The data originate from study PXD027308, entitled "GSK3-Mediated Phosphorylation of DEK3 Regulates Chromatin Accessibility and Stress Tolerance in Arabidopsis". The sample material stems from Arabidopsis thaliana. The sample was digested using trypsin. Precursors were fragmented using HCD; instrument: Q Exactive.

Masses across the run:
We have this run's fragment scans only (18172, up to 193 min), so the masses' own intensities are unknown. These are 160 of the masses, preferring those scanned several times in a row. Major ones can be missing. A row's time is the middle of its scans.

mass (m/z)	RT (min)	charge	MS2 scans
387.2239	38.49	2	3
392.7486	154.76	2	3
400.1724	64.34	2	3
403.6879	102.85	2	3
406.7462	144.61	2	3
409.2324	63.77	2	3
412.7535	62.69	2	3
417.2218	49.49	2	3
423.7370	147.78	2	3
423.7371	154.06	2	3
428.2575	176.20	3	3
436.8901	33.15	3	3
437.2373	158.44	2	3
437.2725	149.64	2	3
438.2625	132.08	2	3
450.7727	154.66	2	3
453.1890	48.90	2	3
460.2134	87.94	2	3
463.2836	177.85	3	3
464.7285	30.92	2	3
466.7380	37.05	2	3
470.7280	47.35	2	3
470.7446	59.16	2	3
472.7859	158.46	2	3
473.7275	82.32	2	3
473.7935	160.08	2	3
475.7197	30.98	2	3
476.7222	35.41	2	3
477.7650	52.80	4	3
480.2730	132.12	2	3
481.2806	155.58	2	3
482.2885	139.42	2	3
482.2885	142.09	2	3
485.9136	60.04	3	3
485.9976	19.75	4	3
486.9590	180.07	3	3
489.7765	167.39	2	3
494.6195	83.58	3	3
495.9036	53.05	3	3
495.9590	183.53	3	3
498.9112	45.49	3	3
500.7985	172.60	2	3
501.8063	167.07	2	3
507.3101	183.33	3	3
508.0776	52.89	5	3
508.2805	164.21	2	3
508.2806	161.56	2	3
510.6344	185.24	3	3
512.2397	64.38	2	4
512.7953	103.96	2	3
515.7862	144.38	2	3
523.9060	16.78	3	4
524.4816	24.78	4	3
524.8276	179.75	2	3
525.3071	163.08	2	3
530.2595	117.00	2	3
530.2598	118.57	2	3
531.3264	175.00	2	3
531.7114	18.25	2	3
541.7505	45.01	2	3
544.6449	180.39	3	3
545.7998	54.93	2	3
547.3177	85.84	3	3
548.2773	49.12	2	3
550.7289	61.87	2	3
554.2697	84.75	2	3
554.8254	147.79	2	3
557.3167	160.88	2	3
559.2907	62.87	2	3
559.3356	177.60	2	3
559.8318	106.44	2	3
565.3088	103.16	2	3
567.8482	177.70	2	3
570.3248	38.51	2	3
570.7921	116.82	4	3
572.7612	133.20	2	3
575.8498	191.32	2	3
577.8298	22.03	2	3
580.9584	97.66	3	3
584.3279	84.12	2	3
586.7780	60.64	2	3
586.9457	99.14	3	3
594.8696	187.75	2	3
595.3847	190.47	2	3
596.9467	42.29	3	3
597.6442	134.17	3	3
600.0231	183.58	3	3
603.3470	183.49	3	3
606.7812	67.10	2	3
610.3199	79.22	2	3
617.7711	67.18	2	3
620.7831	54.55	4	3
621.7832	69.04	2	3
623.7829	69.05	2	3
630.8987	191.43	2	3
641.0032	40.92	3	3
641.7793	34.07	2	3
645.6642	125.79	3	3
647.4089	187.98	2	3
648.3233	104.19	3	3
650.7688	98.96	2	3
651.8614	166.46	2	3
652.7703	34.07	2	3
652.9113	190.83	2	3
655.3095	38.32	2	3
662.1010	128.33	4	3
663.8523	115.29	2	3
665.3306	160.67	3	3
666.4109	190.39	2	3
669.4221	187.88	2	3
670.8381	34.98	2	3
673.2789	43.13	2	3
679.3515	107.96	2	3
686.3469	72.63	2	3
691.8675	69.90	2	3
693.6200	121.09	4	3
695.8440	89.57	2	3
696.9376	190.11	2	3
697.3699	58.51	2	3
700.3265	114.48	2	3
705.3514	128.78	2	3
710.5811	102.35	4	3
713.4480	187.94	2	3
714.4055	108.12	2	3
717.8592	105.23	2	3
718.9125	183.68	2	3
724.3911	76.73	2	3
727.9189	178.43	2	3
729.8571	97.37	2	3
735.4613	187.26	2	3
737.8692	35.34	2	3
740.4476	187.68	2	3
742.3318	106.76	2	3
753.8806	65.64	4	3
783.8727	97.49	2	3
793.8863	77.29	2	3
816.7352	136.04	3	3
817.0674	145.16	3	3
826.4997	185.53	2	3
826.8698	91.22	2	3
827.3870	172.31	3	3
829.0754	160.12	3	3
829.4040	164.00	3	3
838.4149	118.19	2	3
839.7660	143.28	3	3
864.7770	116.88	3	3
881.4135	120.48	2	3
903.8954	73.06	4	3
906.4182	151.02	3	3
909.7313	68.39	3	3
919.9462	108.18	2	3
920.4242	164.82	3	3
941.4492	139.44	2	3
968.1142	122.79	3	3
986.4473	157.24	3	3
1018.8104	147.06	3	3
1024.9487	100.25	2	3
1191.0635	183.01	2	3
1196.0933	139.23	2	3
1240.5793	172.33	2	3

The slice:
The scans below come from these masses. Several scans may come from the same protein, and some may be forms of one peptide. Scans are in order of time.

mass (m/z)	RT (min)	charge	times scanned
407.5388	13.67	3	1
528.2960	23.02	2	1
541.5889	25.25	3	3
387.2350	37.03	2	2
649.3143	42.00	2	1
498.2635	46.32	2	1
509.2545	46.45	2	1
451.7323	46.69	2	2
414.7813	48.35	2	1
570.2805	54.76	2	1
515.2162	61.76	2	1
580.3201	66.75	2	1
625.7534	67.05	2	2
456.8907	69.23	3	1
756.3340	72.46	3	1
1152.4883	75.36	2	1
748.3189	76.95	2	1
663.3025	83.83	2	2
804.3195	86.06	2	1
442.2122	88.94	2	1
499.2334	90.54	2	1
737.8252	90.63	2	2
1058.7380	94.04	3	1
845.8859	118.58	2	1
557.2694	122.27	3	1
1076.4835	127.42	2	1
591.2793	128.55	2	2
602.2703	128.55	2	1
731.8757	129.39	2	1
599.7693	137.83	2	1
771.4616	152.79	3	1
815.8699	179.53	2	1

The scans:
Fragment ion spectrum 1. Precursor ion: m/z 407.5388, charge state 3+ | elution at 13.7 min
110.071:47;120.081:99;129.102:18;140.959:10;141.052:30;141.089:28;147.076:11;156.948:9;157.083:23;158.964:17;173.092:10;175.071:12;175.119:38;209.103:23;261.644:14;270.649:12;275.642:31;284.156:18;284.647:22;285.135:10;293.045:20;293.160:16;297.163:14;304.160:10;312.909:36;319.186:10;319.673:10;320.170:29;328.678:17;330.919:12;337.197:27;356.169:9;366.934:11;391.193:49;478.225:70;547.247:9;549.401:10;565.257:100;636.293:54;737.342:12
Best hit: KAHFTASSSER (confidence 0.99)
From: Large ribosomal subunit protein uL24z (RPL26A, P51414)
Fragment annotation: 110.071 -> Imm-H; 120.081 -> Imm-F; 147.076 -> int SS-28; 173.092 -> int TA; 175.071 -> int SS; 175.119 -> y1; 209.103 -> int AH; 284.156 -> b5-18^2+; 284.647 -> b5-17^2+; 285.135 -> int HF; 293.160 -> b5^2+; 304.160 -> y2; 319.186 -> b3-18; 319.673 -> b6-18^2+; 320.170 -> b3-17; 328.678 -> b6^2+; 337.197 -> b3; 356.169 -> int AHF; 391.193 -> y3; 478.225 -> y4; 547.247 -> y5-18; 565.257 -> y5; 636.293 -> y6; 737.342 -> y7

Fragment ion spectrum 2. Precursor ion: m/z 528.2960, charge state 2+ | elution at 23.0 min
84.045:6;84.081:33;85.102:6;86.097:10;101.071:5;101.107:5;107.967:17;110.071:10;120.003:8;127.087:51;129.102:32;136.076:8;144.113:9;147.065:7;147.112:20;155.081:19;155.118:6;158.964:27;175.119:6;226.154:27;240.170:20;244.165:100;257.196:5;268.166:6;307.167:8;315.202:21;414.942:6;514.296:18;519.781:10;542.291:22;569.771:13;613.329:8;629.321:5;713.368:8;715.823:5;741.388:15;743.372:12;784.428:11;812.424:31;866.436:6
Best hit: TKLSSHSAPK (confidence 0.90)
From: Protein RRP6-like 3 (RRP6L3, A9LLI8)
Fragment annotation: 84.081 -> Imm-K-17; 86.097 -> Imm-L/I; 101.107 -> Imm-K; 110.071 -> Imm-H; 129.102 -> y1-18; 147.112 -> y1; 226.154 -> y2-18; 244.165 -> y2; 315.202 -> y3; 519.781 -> precursor-17^2+; 741.388 -> b7; 784.428 -> a8; 812.424 -> b8

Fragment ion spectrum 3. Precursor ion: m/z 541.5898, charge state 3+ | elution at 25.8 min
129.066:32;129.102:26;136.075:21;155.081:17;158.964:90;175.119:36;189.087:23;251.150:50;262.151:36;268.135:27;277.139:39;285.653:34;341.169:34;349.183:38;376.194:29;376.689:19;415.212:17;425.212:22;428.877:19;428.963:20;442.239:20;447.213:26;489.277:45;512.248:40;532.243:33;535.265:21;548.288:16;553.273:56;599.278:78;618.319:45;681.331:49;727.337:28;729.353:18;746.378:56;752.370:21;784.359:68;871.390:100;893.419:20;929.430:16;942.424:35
Best hit: HLSSQQASGQSYSSR (confidence 0.99)
Fragment annotation: 136.075 -> Imm-Y; 175.119 -> y1; 251.150 -> b2; 262.151 -> y2; 268.135 -> b5-18^2+; 277.139 -> b5^2+; 341.169 -> b6^2+; 349.183 -> y3; 376.689 -> b7^2+; 425.212 -> b4; 512.248 -> y4; 535.265 -> b5-18; 553.273 -> b5; 599.278 -> y5; 681.331 -> b6; 727.337 -> y6; 752.370 -> b7; 784.359 -> y7; 871.390 -> y8; 942.424 -> y9

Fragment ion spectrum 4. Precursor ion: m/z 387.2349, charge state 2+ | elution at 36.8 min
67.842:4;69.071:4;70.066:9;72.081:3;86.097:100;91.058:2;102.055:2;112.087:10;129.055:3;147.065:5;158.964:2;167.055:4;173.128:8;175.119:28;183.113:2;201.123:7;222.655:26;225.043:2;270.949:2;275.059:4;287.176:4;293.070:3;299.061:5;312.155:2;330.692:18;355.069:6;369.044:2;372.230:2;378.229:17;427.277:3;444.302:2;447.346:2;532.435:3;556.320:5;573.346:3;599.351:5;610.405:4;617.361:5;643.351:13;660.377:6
Best hit: KAATNIR (confidence 0.30)
From: Putative elongation factor TypA-like SVR3, chloroplastic (SVR3, F4K410), if the peptide is right
Fragment annotation: 86.097 -> Imm-L/I; 112.087 -> Imm-R-17; 175.119 -> y1; 183.113 -> b2-17; 372.230 -> b4; 378.229 -> precursor-18^2+; 556.320 -> y5-18; 599.351 -> b6

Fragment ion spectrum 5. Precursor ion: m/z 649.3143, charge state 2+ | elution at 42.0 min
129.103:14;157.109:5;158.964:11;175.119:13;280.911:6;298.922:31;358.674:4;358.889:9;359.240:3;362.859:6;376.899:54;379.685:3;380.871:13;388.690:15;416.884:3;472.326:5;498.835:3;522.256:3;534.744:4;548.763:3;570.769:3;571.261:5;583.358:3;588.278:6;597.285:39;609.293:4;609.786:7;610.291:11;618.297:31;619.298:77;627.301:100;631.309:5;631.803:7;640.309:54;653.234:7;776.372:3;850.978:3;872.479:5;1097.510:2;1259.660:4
Best hit: TKYEHELALR and a calcium ion in place of two protons (+37.947 Da), position not fixed by the fragments (confidence 0.70)
Fragment annotation: 157.109 -> y1-18; 175.119 -> y1; 359.240 -> y3; 379.685 -> y6-18^2+; 388.690 -> y6^2+; 472.326 -> y4; 522.256 -> b4; 534.744 -> y8^2+; 640.309 -> precursor-18^2+; 776.372 -> y6

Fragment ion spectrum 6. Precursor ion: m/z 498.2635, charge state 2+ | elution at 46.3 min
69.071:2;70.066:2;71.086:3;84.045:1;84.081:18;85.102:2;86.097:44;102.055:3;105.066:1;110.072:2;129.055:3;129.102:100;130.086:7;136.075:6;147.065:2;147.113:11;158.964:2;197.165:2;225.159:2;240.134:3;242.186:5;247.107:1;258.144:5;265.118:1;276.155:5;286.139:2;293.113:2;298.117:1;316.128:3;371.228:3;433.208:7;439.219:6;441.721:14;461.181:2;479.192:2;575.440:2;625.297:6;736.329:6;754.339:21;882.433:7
Best hit: IKEWYEK (confidence 0.90)
Fragment annotation: 84.045 -> Imm-E-18; 84.081 -> Imm-K-17; 86.097 -> Imm-L/I; 102.055 -> Imm-E; 129.102 -> y1-18; 130.086 -> y1-17; 136.075 -> Imm-Y; 147.113 -> y1; 225.159 -> b2-17; 242.186 -> b2; 258.144 -> y2-18; 265.118 -> int YE-28; 276.155 -> y2; 293.113 -> int YE; 298.117 -> int EW-18; 316.128 -> int EW; 371.228 -> b3; 433.208 -> y6-17^2+; 439.219 -> y3; 441.721 -> y6^2+; 461.181 -> int EWY-18; 479.192 -> int EWY; 625.297 -> y4; 736.329 -> y5-18; 754.339 -> y5; 882.433 -> y6

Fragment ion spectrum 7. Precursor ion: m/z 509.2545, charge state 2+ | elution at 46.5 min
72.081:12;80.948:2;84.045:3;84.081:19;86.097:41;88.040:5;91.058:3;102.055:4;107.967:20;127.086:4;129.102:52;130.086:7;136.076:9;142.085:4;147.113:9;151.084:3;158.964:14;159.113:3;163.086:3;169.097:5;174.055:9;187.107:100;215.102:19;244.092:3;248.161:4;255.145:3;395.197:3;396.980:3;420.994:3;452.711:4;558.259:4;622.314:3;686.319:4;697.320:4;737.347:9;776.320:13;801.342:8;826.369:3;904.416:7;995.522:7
Best hit: no confident match

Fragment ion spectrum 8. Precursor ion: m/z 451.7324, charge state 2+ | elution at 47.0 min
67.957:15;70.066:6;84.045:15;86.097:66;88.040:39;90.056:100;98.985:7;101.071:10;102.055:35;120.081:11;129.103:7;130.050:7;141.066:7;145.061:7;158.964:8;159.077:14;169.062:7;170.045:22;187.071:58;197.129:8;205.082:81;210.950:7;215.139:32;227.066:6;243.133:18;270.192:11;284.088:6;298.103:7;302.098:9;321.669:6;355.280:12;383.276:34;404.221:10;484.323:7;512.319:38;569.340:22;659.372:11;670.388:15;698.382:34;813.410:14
Best hit: RLLEGEDA (confidence 0.99)
Fragment annotation: 84.045 -> Imm-E-18; 86.097 -> Imm-L/I; 88.040 -> Imm-D; 90.056 -> y1; 102.055 -> Imm-E; 187.071 -> y2-18; 205.082 -> y2; 215.139 -> int LE-28; 243.133 -> int LE; 270.192 -> b2; 284.088 -> int GED-18; 302.098 -> int GED; 355.280 -> a3; 383.276 -> b3; 484.323 -> a4; 512.319 -> b4; 569.340 -> b5; 670.388 -> a6; 698.382 -> b6; 813.410 -> b7

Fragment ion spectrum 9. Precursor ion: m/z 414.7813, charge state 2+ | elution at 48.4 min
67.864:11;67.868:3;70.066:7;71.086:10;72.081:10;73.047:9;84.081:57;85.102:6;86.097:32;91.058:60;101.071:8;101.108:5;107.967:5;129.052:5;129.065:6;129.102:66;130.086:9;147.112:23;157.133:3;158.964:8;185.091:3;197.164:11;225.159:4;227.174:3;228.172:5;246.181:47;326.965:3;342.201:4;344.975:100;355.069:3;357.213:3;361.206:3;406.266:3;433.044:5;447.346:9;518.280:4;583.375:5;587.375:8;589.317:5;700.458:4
Best hit: KILLDVK (confidence 0.98)
Fragment annotation: 72.081 -> Imm-V; 84.081 -> Imm-K-17; 86.097 -> Imm-L/I; 101.108 -> a1; 129.102 -> y1-18; 130.086 -> y1-17; 147.112 -> y1; 225.159 -> b2-17; 228.172 -> y2-18; 246.181 -> y2; 342.201 -> int LLD; 361.206 -> y3; 406.266 -> precursor-17^2+; 583.375 -> b5; 587.375 -> y5; 700.458 -> y6

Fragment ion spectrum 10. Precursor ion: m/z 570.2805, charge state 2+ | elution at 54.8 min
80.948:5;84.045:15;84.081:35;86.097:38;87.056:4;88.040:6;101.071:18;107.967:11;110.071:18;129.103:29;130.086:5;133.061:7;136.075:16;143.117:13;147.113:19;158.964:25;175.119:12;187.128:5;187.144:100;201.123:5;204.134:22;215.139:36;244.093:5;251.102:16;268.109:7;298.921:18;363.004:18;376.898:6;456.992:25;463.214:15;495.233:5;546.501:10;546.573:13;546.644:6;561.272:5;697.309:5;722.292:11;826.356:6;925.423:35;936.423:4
Best hit: TIVEEVQDGK + a sodium ion in place of a proton (+21.982 Da) (site open) (confidence 0.90)
Fragment annotation: 84.045 -> Imm-E-18; 84.081 -> Imm-K-17; 86.097 -> Imm-L/I; 88.040 -> Imm-D; 101.071 -> Imm-Q; 129.103 -> y1-18; 130.086 -> y1-17; 147.113 -> y1; 187.144 -> a2; 204.134 -> y2; 215.139 -> b2; 244.093 -> int QD; 251.102 -> int E(na)V; 463.214 -> y8^2+; 561.272 -> precursor-18^2+; 697.309 -> y6; 826.356 -> y7; 925.423 -> y8; 936.423 -> b8

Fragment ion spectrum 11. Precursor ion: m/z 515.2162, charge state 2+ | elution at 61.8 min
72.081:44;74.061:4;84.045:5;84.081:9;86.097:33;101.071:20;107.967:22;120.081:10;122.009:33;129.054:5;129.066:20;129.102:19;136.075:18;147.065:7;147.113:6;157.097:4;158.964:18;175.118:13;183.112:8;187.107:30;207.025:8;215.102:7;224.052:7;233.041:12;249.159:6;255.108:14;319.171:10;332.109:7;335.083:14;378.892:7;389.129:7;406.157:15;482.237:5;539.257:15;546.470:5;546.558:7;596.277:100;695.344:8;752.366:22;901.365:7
Best hit: GAC[+45.9877]GVGGYGSR (confidence 0.90)
Fragment annotation: 72.081 -> Imm-V; 101.071 -> a2; 129.066 -> b2; 129.102 -> int GV-28; 136.075 -> Imm-Y; 157.097 -> int GV; 175.118 -> y1; 207.025 -> int C[+45.9877]G; 319.171 -> y3; 335.083 -> b4; 482.237 -> y4; 539.257 -> y5; 596.277 -> y6; 695.344 -> y7; 752.366 -> y8; 901.365 -> y9

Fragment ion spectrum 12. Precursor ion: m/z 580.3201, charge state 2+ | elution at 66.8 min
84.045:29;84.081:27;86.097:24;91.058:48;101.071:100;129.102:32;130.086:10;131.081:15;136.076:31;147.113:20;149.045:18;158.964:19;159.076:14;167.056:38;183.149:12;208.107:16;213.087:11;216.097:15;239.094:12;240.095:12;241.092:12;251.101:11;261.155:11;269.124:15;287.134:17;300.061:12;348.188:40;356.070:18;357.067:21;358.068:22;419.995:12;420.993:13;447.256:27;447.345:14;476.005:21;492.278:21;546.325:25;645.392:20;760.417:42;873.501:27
Best hit: ASQLDVVVSNK (confidence 0.99)
From: Large ribosomal subunit protein eL32y (RPL32B, Q9FHG2)
Fragment annotation: 84.045 -> Imm-Q-17; 84.081 -> Imm-K-17; 86.097 -> Imm-L/I; 101.071 -> Imm-Q; 129.102 -> y1-18; 130.086 -> y1-17; 131.081 -> a2; 147.113 -> y1; 159.076 -> b2; 261.155 -> y2; 269.124 -> b3-18; 287.134 -> b3; 348.188 -> y3; 447.256 -> y4; 492.278 -> y9-18^2+; 546.325 -> y5; 645.392 -> y6; 760.417 -> y7; 873.501 -> y8

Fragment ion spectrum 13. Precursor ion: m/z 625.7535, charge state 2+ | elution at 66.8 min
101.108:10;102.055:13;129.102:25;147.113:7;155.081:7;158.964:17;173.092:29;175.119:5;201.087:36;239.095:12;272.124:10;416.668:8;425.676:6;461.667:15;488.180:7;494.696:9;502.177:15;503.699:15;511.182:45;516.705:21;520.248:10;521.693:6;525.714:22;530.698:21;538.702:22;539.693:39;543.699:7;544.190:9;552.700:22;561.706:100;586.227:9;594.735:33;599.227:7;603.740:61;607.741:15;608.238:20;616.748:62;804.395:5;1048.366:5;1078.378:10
Best hit: none found

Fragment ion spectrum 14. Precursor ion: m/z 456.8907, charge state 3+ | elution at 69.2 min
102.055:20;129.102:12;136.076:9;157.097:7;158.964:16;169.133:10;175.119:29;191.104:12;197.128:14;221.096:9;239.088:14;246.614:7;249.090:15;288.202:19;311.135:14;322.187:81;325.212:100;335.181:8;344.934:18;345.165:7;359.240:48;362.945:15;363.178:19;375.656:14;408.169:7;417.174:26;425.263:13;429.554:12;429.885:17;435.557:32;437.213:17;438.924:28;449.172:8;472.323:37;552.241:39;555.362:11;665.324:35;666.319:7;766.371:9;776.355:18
Best hit: KN(-nh3)HEEEM(ox)LALR (confidence 0.70)
Fragment annotation: 102.055 -> Imm-E; 175.119 -> y1; 246.614 -> b4^2+; 288.202 -> y2; 311.135 -> b5^2+; 335.181 -> a3; 345.165 -> b3-18; 359.240 -> y3; 363.178 -> b3; 375.656 -> b6^2+; 435.557 -> precursor-64^3+; 449.172 -> b7^2+; 472.323 -> y4; 555.362 -> y5-64

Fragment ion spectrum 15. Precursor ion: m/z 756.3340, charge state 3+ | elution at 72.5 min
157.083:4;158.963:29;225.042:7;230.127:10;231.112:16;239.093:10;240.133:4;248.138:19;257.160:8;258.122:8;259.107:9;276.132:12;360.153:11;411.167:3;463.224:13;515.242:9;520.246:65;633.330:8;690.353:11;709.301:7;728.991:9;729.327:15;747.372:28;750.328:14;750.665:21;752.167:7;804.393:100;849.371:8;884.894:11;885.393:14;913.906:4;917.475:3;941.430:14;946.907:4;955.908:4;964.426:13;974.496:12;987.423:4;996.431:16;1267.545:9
Best hit: QFTSSSSM[+15.9949]KGSC[+45.9877]GIGGGIGGGSSR (confidence 0.90)
Fragment annotation: 248.138 -> a2; 258.122 -> b2-18; 259.107 -> b2-17; 276.132 -> b2; 360.153 -> b3-17; 463.224 -> y5; 520.246 -> y6; 633.330 -> y7; 690.353 -> y8; 747.372 -> y9; 750.328 -> precursor-18^3+; 750.665 -> precursor-18^3+ 13C; 804.393 -> y10; 917.475 -> y11; 964.426 -> y22-64^2+; 974.496 -> y12; 987.423 -> y22-18^2+; 996.431 -> y22^2+; 1267.545 -> y15

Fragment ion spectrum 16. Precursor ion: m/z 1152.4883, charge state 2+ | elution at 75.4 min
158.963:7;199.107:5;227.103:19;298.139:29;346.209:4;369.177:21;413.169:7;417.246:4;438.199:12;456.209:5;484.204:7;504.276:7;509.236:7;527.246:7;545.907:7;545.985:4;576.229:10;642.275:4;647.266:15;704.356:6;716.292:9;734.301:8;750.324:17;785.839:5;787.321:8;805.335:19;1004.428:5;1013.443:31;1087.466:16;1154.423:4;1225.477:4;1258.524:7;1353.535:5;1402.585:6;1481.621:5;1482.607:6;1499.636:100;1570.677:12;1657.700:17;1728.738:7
Best hit: YDPEAASAPGSGNPC[+45.9877]HEASAAQK (confidence 0.90)
Fragment annotation: 199.107 -> int PE-28; 227.103 -> int PE; 298.139 -> int PEA; 346.209 -> y3; 369.177 -> int PEAA; 413.169 -> int DPEA; 417.246 -> y4; 456.209 -> int PEAAS; 504.276 -> y5; 527.246 -> int PEAASA; 576.229 -> b5; 647.266 -> b6; 704.356 -> y7; 716.292 -> b7-18; 734.301 -> b7; 750.324 -> y15^2+; 785.839 -> y16^2+; 787.321 -> b8-18; 805.335 -> b8; 1004.428 -> y21-18^2+; 1013.443 -> y21^2+; 1087.466 -> y10; 1258.524 -> y12; 1402.585 -> y14; 1481.621 -> y15-18; 1482.607 -> y15-17; 1499.636 -> y15; 1570.677 -> y16; 1657.700 -> y17; 1728.738 -> y18

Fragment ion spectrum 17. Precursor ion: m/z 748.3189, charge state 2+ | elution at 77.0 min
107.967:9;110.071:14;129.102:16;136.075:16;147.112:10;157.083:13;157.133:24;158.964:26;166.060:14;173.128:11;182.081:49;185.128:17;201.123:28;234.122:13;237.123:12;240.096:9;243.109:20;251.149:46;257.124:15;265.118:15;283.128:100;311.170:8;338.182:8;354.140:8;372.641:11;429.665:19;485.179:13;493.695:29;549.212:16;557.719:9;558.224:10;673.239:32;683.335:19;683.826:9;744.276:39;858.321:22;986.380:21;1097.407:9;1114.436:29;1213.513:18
Best hit: IHSDC[+45.9877]AANQQVTY (confidence 0.90)
Fragment annotation: 110.071 -> Imm-H; 136.075 -> Imm-Y; 173.128 -> int VT-28; 182.081 -> y1; 201.123 -> int VT; 243.109 -> int NQ; 251.149 -> b2; 257.124 -> int QQ; 265.118 -> y2-18; 283.128 -> y2; 338.182 -> b3; 372.641 -> b7^2+; 429.665 -> b8^2+; 485.179 -> b9-17^2+; 493.695 -> b9^2+; 549.212 -> b10-17^2+; 557.719 -> b10^2+; 558.224 -> b10^2+ 13C; 673.239 -> b6; 744.276 -> b7; 858.321 -> b8; 986.380 -> b9; 1097.407 -> b10-17; 1114.436 -> b10; 1213.513 -> b11

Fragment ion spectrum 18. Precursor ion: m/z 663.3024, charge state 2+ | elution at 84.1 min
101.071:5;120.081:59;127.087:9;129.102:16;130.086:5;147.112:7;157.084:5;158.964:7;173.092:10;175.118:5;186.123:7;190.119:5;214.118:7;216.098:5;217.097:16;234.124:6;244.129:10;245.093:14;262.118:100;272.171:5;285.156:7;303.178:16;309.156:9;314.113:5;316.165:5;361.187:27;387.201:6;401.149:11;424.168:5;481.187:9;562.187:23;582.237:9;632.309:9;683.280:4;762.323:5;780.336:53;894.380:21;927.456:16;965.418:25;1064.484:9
Best hit: FNVANPTTGC[+45.9877]QK (confidence 0.90)
From: Small ribosomal subunit protein eS6y (RPS6B, P51430) (or a close relative)
Fragment annotation: 101.071 -> Imm-Q; 120.081 -> Imm-F; 129.102 -> y1-18; 130.086 -> y1-17; 147.112 -> y1; 186.123 -> int NV-28; 214.118 -> int NV; 234.124 -> a2; 245.093 -> b2-17; 262.118 -> b2; 285.156 -> int NVA; 361.187 -> b3; 424.168 -> y3; 481.187 -> y4; 582.237 -> y5; 683.280 -> y6; 762.323 -> y7-18; 780.336 -> y7; 894.380 -> y8; 965.418 -> y9; 1064.484 -> y10

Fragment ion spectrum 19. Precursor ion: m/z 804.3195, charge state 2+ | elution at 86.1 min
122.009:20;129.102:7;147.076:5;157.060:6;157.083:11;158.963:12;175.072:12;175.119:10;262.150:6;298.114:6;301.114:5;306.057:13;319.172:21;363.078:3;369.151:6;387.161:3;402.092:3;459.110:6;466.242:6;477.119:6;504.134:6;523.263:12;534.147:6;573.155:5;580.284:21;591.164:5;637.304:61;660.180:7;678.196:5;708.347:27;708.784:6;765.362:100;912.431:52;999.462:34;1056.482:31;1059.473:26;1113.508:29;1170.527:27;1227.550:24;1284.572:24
Best hit: SSC[+45.9877]GGGGGSFGAGGGFGSR (confidence 0.90)
Fragment annotation: 147.076 -> a2; 157.060 -> b2-18; 175.072 -> b2; 175.119 -> y1; 262.150 -> y2; 306.057 -> b3-18; 319.172 -> y3; 363.078 -> b4-18; 466.242 -> y4; 477.119 -> b6-18; 523.263 -> y5; 534.147 -> b7-18; 580.284 -> y6; 591.164 -> b8-18; 637.304 -> y7; 678.196 -> b9-18; 708.347 -> y8; 765.362 -> y9; 912.431 -> y10; 999.462 -> y11; 1056.482 -> y12; 1113.508 -> y13; 1170.527 -> y14; 1227.550 -> y15; 1284.572 -> y16

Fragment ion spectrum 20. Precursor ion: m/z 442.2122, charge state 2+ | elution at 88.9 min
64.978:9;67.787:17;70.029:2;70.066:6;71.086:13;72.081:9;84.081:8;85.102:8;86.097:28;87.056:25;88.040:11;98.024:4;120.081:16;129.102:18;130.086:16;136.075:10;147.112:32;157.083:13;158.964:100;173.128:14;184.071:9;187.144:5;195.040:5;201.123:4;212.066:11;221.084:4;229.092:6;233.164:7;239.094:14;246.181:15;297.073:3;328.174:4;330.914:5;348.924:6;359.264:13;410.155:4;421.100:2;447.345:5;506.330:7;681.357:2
Best hit: NNC[+45.9877]FLVK (confidence 0.90)
From: Large ribosomal subunit protein eL28z (RPL28A, O82204) (or a close relative)
Fragment annotation: 72.081 -> Imm-V; 84.081 -> Imm-K-17; 86.097 -> Imm-L/I; 87.056 -> a1; 120.081 -> Imm-F; 129.102 -> y1-18; 130.086 -> y1-17; 147.112 -> y1; 212.066 -> b2-17; 229.092 -> b2; 246.181 -> y2; 359.264 -> y3; 410.155 -> int C[+45.9877]FL; 506.330 -> y4

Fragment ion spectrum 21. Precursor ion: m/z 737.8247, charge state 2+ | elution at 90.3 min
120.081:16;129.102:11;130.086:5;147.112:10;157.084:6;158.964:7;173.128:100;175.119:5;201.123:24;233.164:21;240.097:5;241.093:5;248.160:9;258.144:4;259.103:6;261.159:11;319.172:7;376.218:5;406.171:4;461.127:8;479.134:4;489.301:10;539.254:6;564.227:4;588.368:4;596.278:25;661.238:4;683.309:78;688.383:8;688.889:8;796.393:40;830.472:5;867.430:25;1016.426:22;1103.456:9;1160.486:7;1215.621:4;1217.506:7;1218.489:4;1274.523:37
Best hit: SIGGGSC[+45.9877]AISGGYGSR (confidence 0.90)
Fragment annotation: 173.128 -> a2; 175.119 -> y1; 201.123 -> b2; 258.144 -> b3; 259.103 -> int GGGS; 319.172 -> y3; 539.254 -> y5; 596.278 -> y6; 661.238 -> b8-18; 683.309 -> y7; 796.393 -> y8; 867.430 -> y9; 1016.426 -> y10; 1103.456 -> y11; 1160.486 -> y12; 1217.506 -> y13; 1274.523 -> y14

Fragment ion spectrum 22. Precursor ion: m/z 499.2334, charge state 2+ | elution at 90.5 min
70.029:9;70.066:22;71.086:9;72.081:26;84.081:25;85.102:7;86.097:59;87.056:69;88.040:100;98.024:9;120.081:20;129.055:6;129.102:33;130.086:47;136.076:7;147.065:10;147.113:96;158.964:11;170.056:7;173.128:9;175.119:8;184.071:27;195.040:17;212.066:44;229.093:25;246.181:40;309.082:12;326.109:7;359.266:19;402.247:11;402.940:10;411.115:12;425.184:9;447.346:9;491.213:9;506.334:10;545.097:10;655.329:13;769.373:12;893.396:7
Against scan 20, the neutral mass is about 114.04 Da heavier. Shared peaks include that scan's b2, y1, y2, y3 and y4.
Best hit: NNNC[+45.9877]FLVK (confidence 0.90)
From: Large ribosomal subunit protein eL28z (RPL28A, O82204)
Fragment annotation: 72.081 -> Imm-V; 84.081 -> Imm-K-17; 86.097 -> Imm-L/I; 87.056 -> a1; 120.081 -> Imm-F; 129.102 -> y1-18; 130.086 -> y1-17; 147.113 -> y1; 212.066 -> b2-17; 229.093 -> b2; 246.181 -> y2; 326.109 -> b3-17; 359.266 -> y3; 411.115 -> int NC[+45.9877]F; 506.334 -> y4; 655.329 -> y5; 769.373 -> y6

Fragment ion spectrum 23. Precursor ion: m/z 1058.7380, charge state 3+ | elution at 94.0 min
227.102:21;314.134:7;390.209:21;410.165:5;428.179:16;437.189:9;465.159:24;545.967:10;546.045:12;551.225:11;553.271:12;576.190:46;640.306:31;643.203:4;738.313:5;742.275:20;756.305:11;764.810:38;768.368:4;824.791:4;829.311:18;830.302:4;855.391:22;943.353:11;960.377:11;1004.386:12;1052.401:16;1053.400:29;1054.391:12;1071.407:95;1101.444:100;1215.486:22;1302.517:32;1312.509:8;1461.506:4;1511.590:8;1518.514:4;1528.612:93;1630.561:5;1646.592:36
Best hit: GGQGHGC[+45.9877]VSGGQPSGC[+45.9877]GQPESNPC[+45.9877]SQSYSQR (confidence 0.90)
Fragment annotation: 227.102 -> int PE; 314.134 -> int PES; 390.209 -> y3; 428.179 -> int PESN; 437.189 -> b5; 551.225 -> y9^2+; 553.271 -> y4; 576.190 -> int PSGC[+45.9877]GQ; 640.306 -> y5; 643.203 -> b7; 742.275 -> b8; 756.305 -> y13-17^2+; 764.810 -> y13^2+; 768.368 -> y6; 829.311 -> b9; 855.391 -> y7; 943.353 -> b11; 1004.386 -> y8; 1052.401 -> y19^2+; 1053.400 -> b12-18; 1054.391 -> b12-17; 1071.407 -> b12; 1101.444 -> y9; 1215.486 -> y10; 1302.517 -> y11; 1312.509 -> b15; 1461.506 -> b16; 1511.590 -> y13-17; 1518.514 -> b17; 1528.612 -> y13; 1646.592 -> b18

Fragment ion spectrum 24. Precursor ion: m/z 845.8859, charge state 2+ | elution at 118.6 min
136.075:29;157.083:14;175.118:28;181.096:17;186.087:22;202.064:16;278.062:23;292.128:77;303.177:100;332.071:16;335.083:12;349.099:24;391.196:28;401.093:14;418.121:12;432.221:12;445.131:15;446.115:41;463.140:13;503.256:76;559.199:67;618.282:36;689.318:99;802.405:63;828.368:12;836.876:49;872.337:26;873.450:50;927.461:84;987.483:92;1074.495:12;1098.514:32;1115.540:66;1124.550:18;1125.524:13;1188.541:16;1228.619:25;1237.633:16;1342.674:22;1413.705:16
Best hit: QC[+45.9877]ANLQNAIADAEQR (confidence 0.90)
Fragment annotation: 175.118 -> y1; 186.087 -> int AN; 278.062 -> b2; 303.177 -> y2; 332.071 -> b3-17; 335.083 -> int C[+45.9877]AN; 349.099 -> b3; 432.221 -> y3; 445.131 -> b4-18; 446.115 -> b4-17; 463.140 -> b4; 503.256 -> y4; 559.199 -> b5-17; 618.282 -> y5; 689.318 -> y6; 802.405 -> y7; 836.876 -> precursor-18^2+; 872.337 -> b8-17; 987.483 -> y9; 1098.514 -> y10-17; 1115.540 -> y10; 1228.619 -> y11; 1342.674 -> y12; 1413.705 -> y13

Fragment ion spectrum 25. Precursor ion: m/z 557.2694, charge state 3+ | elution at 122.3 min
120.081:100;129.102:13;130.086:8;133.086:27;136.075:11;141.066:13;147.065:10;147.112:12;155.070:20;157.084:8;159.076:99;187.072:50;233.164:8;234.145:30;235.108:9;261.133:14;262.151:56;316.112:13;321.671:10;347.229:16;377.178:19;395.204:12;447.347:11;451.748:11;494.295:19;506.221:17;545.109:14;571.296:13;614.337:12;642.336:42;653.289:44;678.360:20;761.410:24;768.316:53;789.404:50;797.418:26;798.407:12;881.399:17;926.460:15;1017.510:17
Best hit: RPPGYAFLDFEDSR (confidence 0.99)
From: Serine/arginine-rich splicing factor RSZ22A (RSZ22A, Q9SJA6)
Fragment annotation: 120.081 -> Imm-F; 136.075 -> Imm-Y; 235.108 -> int YA; 262.151 -> y2; 321.671 -> b6^2+; 377.178 -> y3; 395.204 -> b7^2+; 451.748 -> b8^2+; 506.221 -> y4; 571.296 -> b5; 614.337 -> a6; 642.336 -> b6; 653.289 -> y5; 761.410 -> a7; 768.316 -> y6; 789.404 -> b7; 881.399 -> y7; 1017.510 -> b9

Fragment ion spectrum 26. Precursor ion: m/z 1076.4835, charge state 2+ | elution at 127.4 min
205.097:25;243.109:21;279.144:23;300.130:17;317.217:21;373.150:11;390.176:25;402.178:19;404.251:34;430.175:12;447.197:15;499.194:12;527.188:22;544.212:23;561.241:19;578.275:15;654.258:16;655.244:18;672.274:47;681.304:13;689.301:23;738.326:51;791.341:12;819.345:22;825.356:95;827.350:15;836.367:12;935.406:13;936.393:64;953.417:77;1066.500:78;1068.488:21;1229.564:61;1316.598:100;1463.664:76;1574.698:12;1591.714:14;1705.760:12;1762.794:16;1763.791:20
Best hit: FGGQGNQFSYIQSGC[+45.9877]QSGIK (confidence 0.90)
Fragment annotation: 205.097 -> b2; 243.109 -> int NQ; 300.130 -> int QGN; 317.217 -> y3; 373.150 -> b4-17; 390.176 -> b4; 404.251 -> y4; 430.175 -> b5-17; 447.197 -> b5; 544.212 -> b6-17; 561.241 -> b6; 672.274 -> b7-17; 681.304 -> y6; 689.301 -> b7; 738.326 -> y7; 819.345 -> b8-17; 825.356 -> y8; 836.367 -> b8; 935.406 -> y9-18; 936.393 -> y9-17; 953.417 -> y9; 1066.500 -> y10; 1229.564 -> y11; 1316.598 -> y12; 1463.664 -> y13; 1574.698 -> y14-17; 1591.714 -> y14; 1705.760 -> y15; 1762.794 -> y16; 1763.791 -> y16 13C

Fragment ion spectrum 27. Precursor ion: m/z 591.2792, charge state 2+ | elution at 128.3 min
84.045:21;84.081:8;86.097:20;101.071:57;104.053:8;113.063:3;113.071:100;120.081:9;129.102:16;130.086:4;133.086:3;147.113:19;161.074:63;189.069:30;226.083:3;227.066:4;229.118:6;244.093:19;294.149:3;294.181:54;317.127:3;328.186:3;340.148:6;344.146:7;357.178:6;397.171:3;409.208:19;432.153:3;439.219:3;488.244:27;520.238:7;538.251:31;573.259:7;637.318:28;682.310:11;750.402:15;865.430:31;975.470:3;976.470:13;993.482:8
Best hit: GMQDLVEDFK (confidence 0.99)
Fragment annotation: 84.045 -> Imm-E-18; 84.081 -> Imm-K-17; 86.097 -> Imm-L/I; 101.071 -> Imm-Q; 104.053 -> Imm-M; 120.081 -> Imm-F; 129.102 -> y1-18; 130.086 -> y1-17; 147.113 -> y1; 161.074 -> a2; 189.069 -> b2; 229.118 -> int DL; 244.093 -> int QD; 294.181 -> y2; 317.127 -> b3; 328.186 -> int DLV; 344.146 -> int VED; 357.178 -> int QDL; 409.208 -> y3; 432.153 -> b4; 488.244 -> y8-18^2+; 520.238 -> y4-18; 538.251 -> y4; 637.318 -> y5; 750.402 -> y6; 865.430 -> y7; 975.470 -> y8-18; 993.482 -> y8

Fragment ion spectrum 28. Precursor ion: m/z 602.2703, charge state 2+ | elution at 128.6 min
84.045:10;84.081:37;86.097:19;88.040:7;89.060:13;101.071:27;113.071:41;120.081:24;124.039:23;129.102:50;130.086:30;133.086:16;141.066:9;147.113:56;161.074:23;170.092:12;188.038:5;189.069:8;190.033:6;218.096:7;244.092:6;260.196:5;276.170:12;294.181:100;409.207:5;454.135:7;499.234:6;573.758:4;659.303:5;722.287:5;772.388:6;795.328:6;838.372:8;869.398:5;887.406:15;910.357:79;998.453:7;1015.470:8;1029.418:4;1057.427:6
Compared with scan 27, the neutral mass is about 21.98 Da heavier. Shared peaks include scan 27's b2, y1, y2 and y3. Moved by the same mass: scan 27's b4 to 454.135, y7 to 887.406, y8 to 1015.470.
Best hit: GMQDLVEDFK with a sodium ion in place of a proton (+21.982 Da); the site is not settled (confidence 0.90)
Fragment annotation: 84.045 -> Imm-E-18; 84.081 -> Imm-K-17; 86.097 -> Imm-L/I; 88.040 -> Imm-D; 101.071 -> Imm-Q; 120.081 -> Imm-F; 129.102 -> y1-18; 130.086 -> y1-17; 147.113 -> y1; 161.074 -> a2; 189.069 -> b2; 276.170 -> y2-18; 294.181 -> y2; 409.207 -> y3; 454.135 -> b4; 499.234 -> y8-18^2+; 573.758 -> y9^2+; 795.328 -> b7; 869.398 -> y7-18; 887.406 -> y7; 910.357 -> b8; 1015.470 -> y8; 1057.427 -> b9

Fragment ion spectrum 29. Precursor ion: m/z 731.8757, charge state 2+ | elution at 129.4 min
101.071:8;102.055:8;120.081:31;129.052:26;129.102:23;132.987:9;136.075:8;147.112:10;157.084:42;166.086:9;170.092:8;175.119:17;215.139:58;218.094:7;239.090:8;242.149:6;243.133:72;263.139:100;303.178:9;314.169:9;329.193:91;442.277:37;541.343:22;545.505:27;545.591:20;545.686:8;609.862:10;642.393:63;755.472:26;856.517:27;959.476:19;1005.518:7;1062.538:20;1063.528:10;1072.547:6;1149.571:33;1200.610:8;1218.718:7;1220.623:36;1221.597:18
Best hit: LEASGC[+45.9877]TLTVLPGR (confidence 0.90)
From: Large ribosomal subunit protein uL15c (RPL15, P25873)
Fragment annotation: 102.055 -> Imm-E; 175.119 -> y1; 215.139 -> a2; 243.133 -> b2; 314.169 -> b3; 329.193 -> y3; 442.277 -> y4; 541.343 -> y5; 642.393 -> y6; 755.472 -> y7; 856.517 -> y8; 1005.518 -> y9; 1062.538 -> y10; 1149.571 -> y11; 1220.623 -> y12

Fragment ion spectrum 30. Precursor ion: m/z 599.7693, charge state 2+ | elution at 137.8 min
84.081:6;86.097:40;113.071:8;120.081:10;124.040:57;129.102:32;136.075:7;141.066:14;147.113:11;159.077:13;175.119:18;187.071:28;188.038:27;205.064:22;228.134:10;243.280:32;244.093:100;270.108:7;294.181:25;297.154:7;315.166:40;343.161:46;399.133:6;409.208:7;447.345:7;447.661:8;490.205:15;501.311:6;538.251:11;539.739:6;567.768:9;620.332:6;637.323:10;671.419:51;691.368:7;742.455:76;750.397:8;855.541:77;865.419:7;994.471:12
Relative to scan 27, the neutral mass is about 16.98 Da heavier. Shared peaks include scan 27's y1, y2, y3, y4, y5 and y6.
Best hit: GM(ox)Q(deam)DLVEDFK (confidence 0.98)
Fragment annotation: 84.081 -> Imm-K-17; 86.097 -> Imm-L/I; 120.081 -> Imm-F; 129.102 -> y1-18; 141.066 -> b2-64; 147.113 -> y1; 205.064 -> b2; 270.108 -> b3-64; 294.181 -> y2; 409.208 -> y3; 538.251 -> y4; 567.768 -> precursor-64^2+; 637.323 -> y5; 750.397 -> y6; 994.471 -> y8

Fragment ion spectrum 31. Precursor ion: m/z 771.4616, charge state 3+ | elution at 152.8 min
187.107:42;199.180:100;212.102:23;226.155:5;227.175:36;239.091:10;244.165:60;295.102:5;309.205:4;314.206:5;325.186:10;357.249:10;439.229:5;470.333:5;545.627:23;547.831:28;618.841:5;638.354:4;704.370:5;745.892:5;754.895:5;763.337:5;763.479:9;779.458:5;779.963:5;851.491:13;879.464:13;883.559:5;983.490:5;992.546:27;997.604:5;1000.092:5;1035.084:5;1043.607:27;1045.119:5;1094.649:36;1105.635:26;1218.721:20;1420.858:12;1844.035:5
Best hit: LLSGVTIAHGGVLPNINSVLLPK (confidence 0.99)
From: Probable histone H2A.7 (At5g59870, Q9FJE8)
Fragment annotation: 187.107 -> int SV; 199.180 -> a2; 212.102 -> int PN; 226.155 -> y2-18; 227.175 -> b2; 244.165 -> y2; 314.206 -> b3; 325.186 -> int LPN; 357.249 -> y3; 439.229 -> int PNIN; 470.333 -> y4; 547.831 -> y10^2+; 779.458 -> y15^2+; 779.963 -> y15^2+ 13C; 883.559 -> y8; 997.604 -> y9; 1000.092 -> y20^2+; 1035.084 -> y21-17^2+; 1043.607 -> y21^2+; 1094.649 -> y10; 1105.635 -> b12; 1218.721 -> b13; 1420.858 -> y14

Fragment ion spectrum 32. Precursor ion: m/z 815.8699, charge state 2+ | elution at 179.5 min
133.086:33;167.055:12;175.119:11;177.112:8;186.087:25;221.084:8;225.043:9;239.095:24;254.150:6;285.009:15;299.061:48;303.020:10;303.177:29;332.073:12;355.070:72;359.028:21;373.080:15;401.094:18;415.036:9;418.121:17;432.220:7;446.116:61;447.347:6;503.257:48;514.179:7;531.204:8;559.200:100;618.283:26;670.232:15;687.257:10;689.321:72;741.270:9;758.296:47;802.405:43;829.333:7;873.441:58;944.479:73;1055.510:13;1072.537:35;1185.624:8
Best hit: [-17.0265]-QC[+45.9877]ANLQAAIADAEQR (confidence 0.90)
Fragment annotation: 175.119 -> y1; 186.087 -> int AN; 303.177 -> y2; 332.073 -> b3; 418.121 -> a4; 432.220 -> y3; 446.116 -> b4; 503.257 -> y4; 531.204 -> a5; 559.200 -> b5; 618.283 -> y5; 670.232 -> b6-17; 687.257 -> b6; 689.321 -> y6; 741.270 -> b7-17; 758.296 -> b7; 802.405 -> y7; 829.333 -> b8; 873.441 -> y8; 944.479 -> y9; 1055.510 -> y10-17; 1072.537 -> y10; 1185.624 -> y11

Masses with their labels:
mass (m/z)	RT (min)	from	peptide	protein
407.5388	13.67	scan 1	KAHFTASSSER	RPL26A
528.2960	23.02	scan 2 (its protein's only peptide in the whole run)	TKLSSHSAPK	RRP6L3 (rests on one peptide)
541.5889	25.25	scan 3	HLSSQQASGQSYSSR	-
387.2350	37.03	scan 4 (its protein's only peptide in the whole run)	KAATNIR (only a guess)	SVR3, if the peptide is right (rests on one peptide)
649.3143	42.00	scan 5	TKYEHELALR plus a calcium ion in place of two protons (+37.947 Da), site not determined (uncertain)	-
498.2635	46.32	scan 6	IKEWYEK	-
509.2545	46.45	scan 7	unknown	-
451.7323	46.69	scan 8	RLLEGEDA	-
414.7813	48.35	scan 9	KILLDVK	-
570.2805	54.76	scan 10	TIVEEVQDGK with a sodium ion in place of a proton (+21.982 Da) (unlocalised)	-
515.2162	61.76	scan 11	GAC[+45.9877]GVGGYGSR	-
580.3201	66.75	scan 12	ASQLDVVVSNK	RPL32B
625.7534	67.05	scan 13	unknown	-
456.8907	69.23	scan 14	KN(-nh3)HEEEM(ox)LALR (uncertain)	-
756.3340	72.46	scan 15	QFTSSSSM[+15.9949]KGSC[+45.9877]GIGGGIGGGSSR	-
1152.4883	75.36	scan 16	YDPEAASAPGSGNPC[+45.9877]HEASAAQK	-
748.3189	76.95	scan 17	IHSDC[+45.9877]AANQQVTY	-
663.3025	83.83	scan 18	FNVANPTTGC[+45.9877]QK	RPS6B (or a close relative)
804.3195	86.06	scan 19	SSC[+45.9877]GGGGGSFGAGGGFGSR	-
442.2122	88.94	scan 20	NNC[+45.9877]FLVK	RPL28A (or a close relative)
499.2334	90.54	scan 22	NNNC[+45.9877]FLVK	RPL28A
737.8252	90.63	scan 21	SIGGGSC[+45.9877]AISGGYGSR	-
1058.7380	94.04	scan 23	GGQGHGC[+45.9877]VSGGQPSGC[+45.9877]GQPESNPC[+45.9877]SQSYSQR	-
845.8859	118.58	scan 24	QC[+45.9877]ANLQNAIADAEQR	-
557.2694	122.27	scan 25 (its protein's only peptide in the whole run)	RPPGYAFLDFEDSR	RSZ22A (rests on one peptide)
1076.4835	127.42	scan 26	FGGQGNQFSYIQSGC[+45.9877]QSGIK	-
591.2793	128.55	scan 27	GMQDLVEDFK	-
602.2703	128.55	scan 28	GMQDLVEDFK + a sodium ion in place of a proton (+21.982 Da) (site open)	-
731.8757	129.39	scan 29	LEASGC[+45.9877]TLTVLPGR	RPL15
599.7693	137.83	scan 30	GM(ox)Q(deam)DLVEDFK	-
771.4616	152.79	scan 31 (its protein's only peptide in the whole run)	LLSGVTIAHGGVLPNINSVLLPK	At5g59870 (rests on one peptide)
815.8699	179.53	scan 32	[-17.0265]-QC[+45.9877]ANLQAAIADAEQR	-

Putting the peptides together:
- Scans 20 and 22: 2 peptides of Large ribosomal subunit protein eL28z (RPL28A, O82204). These scans cover residues 15-22 of its 143 residues. 1 of the peptides could also come from a close relative.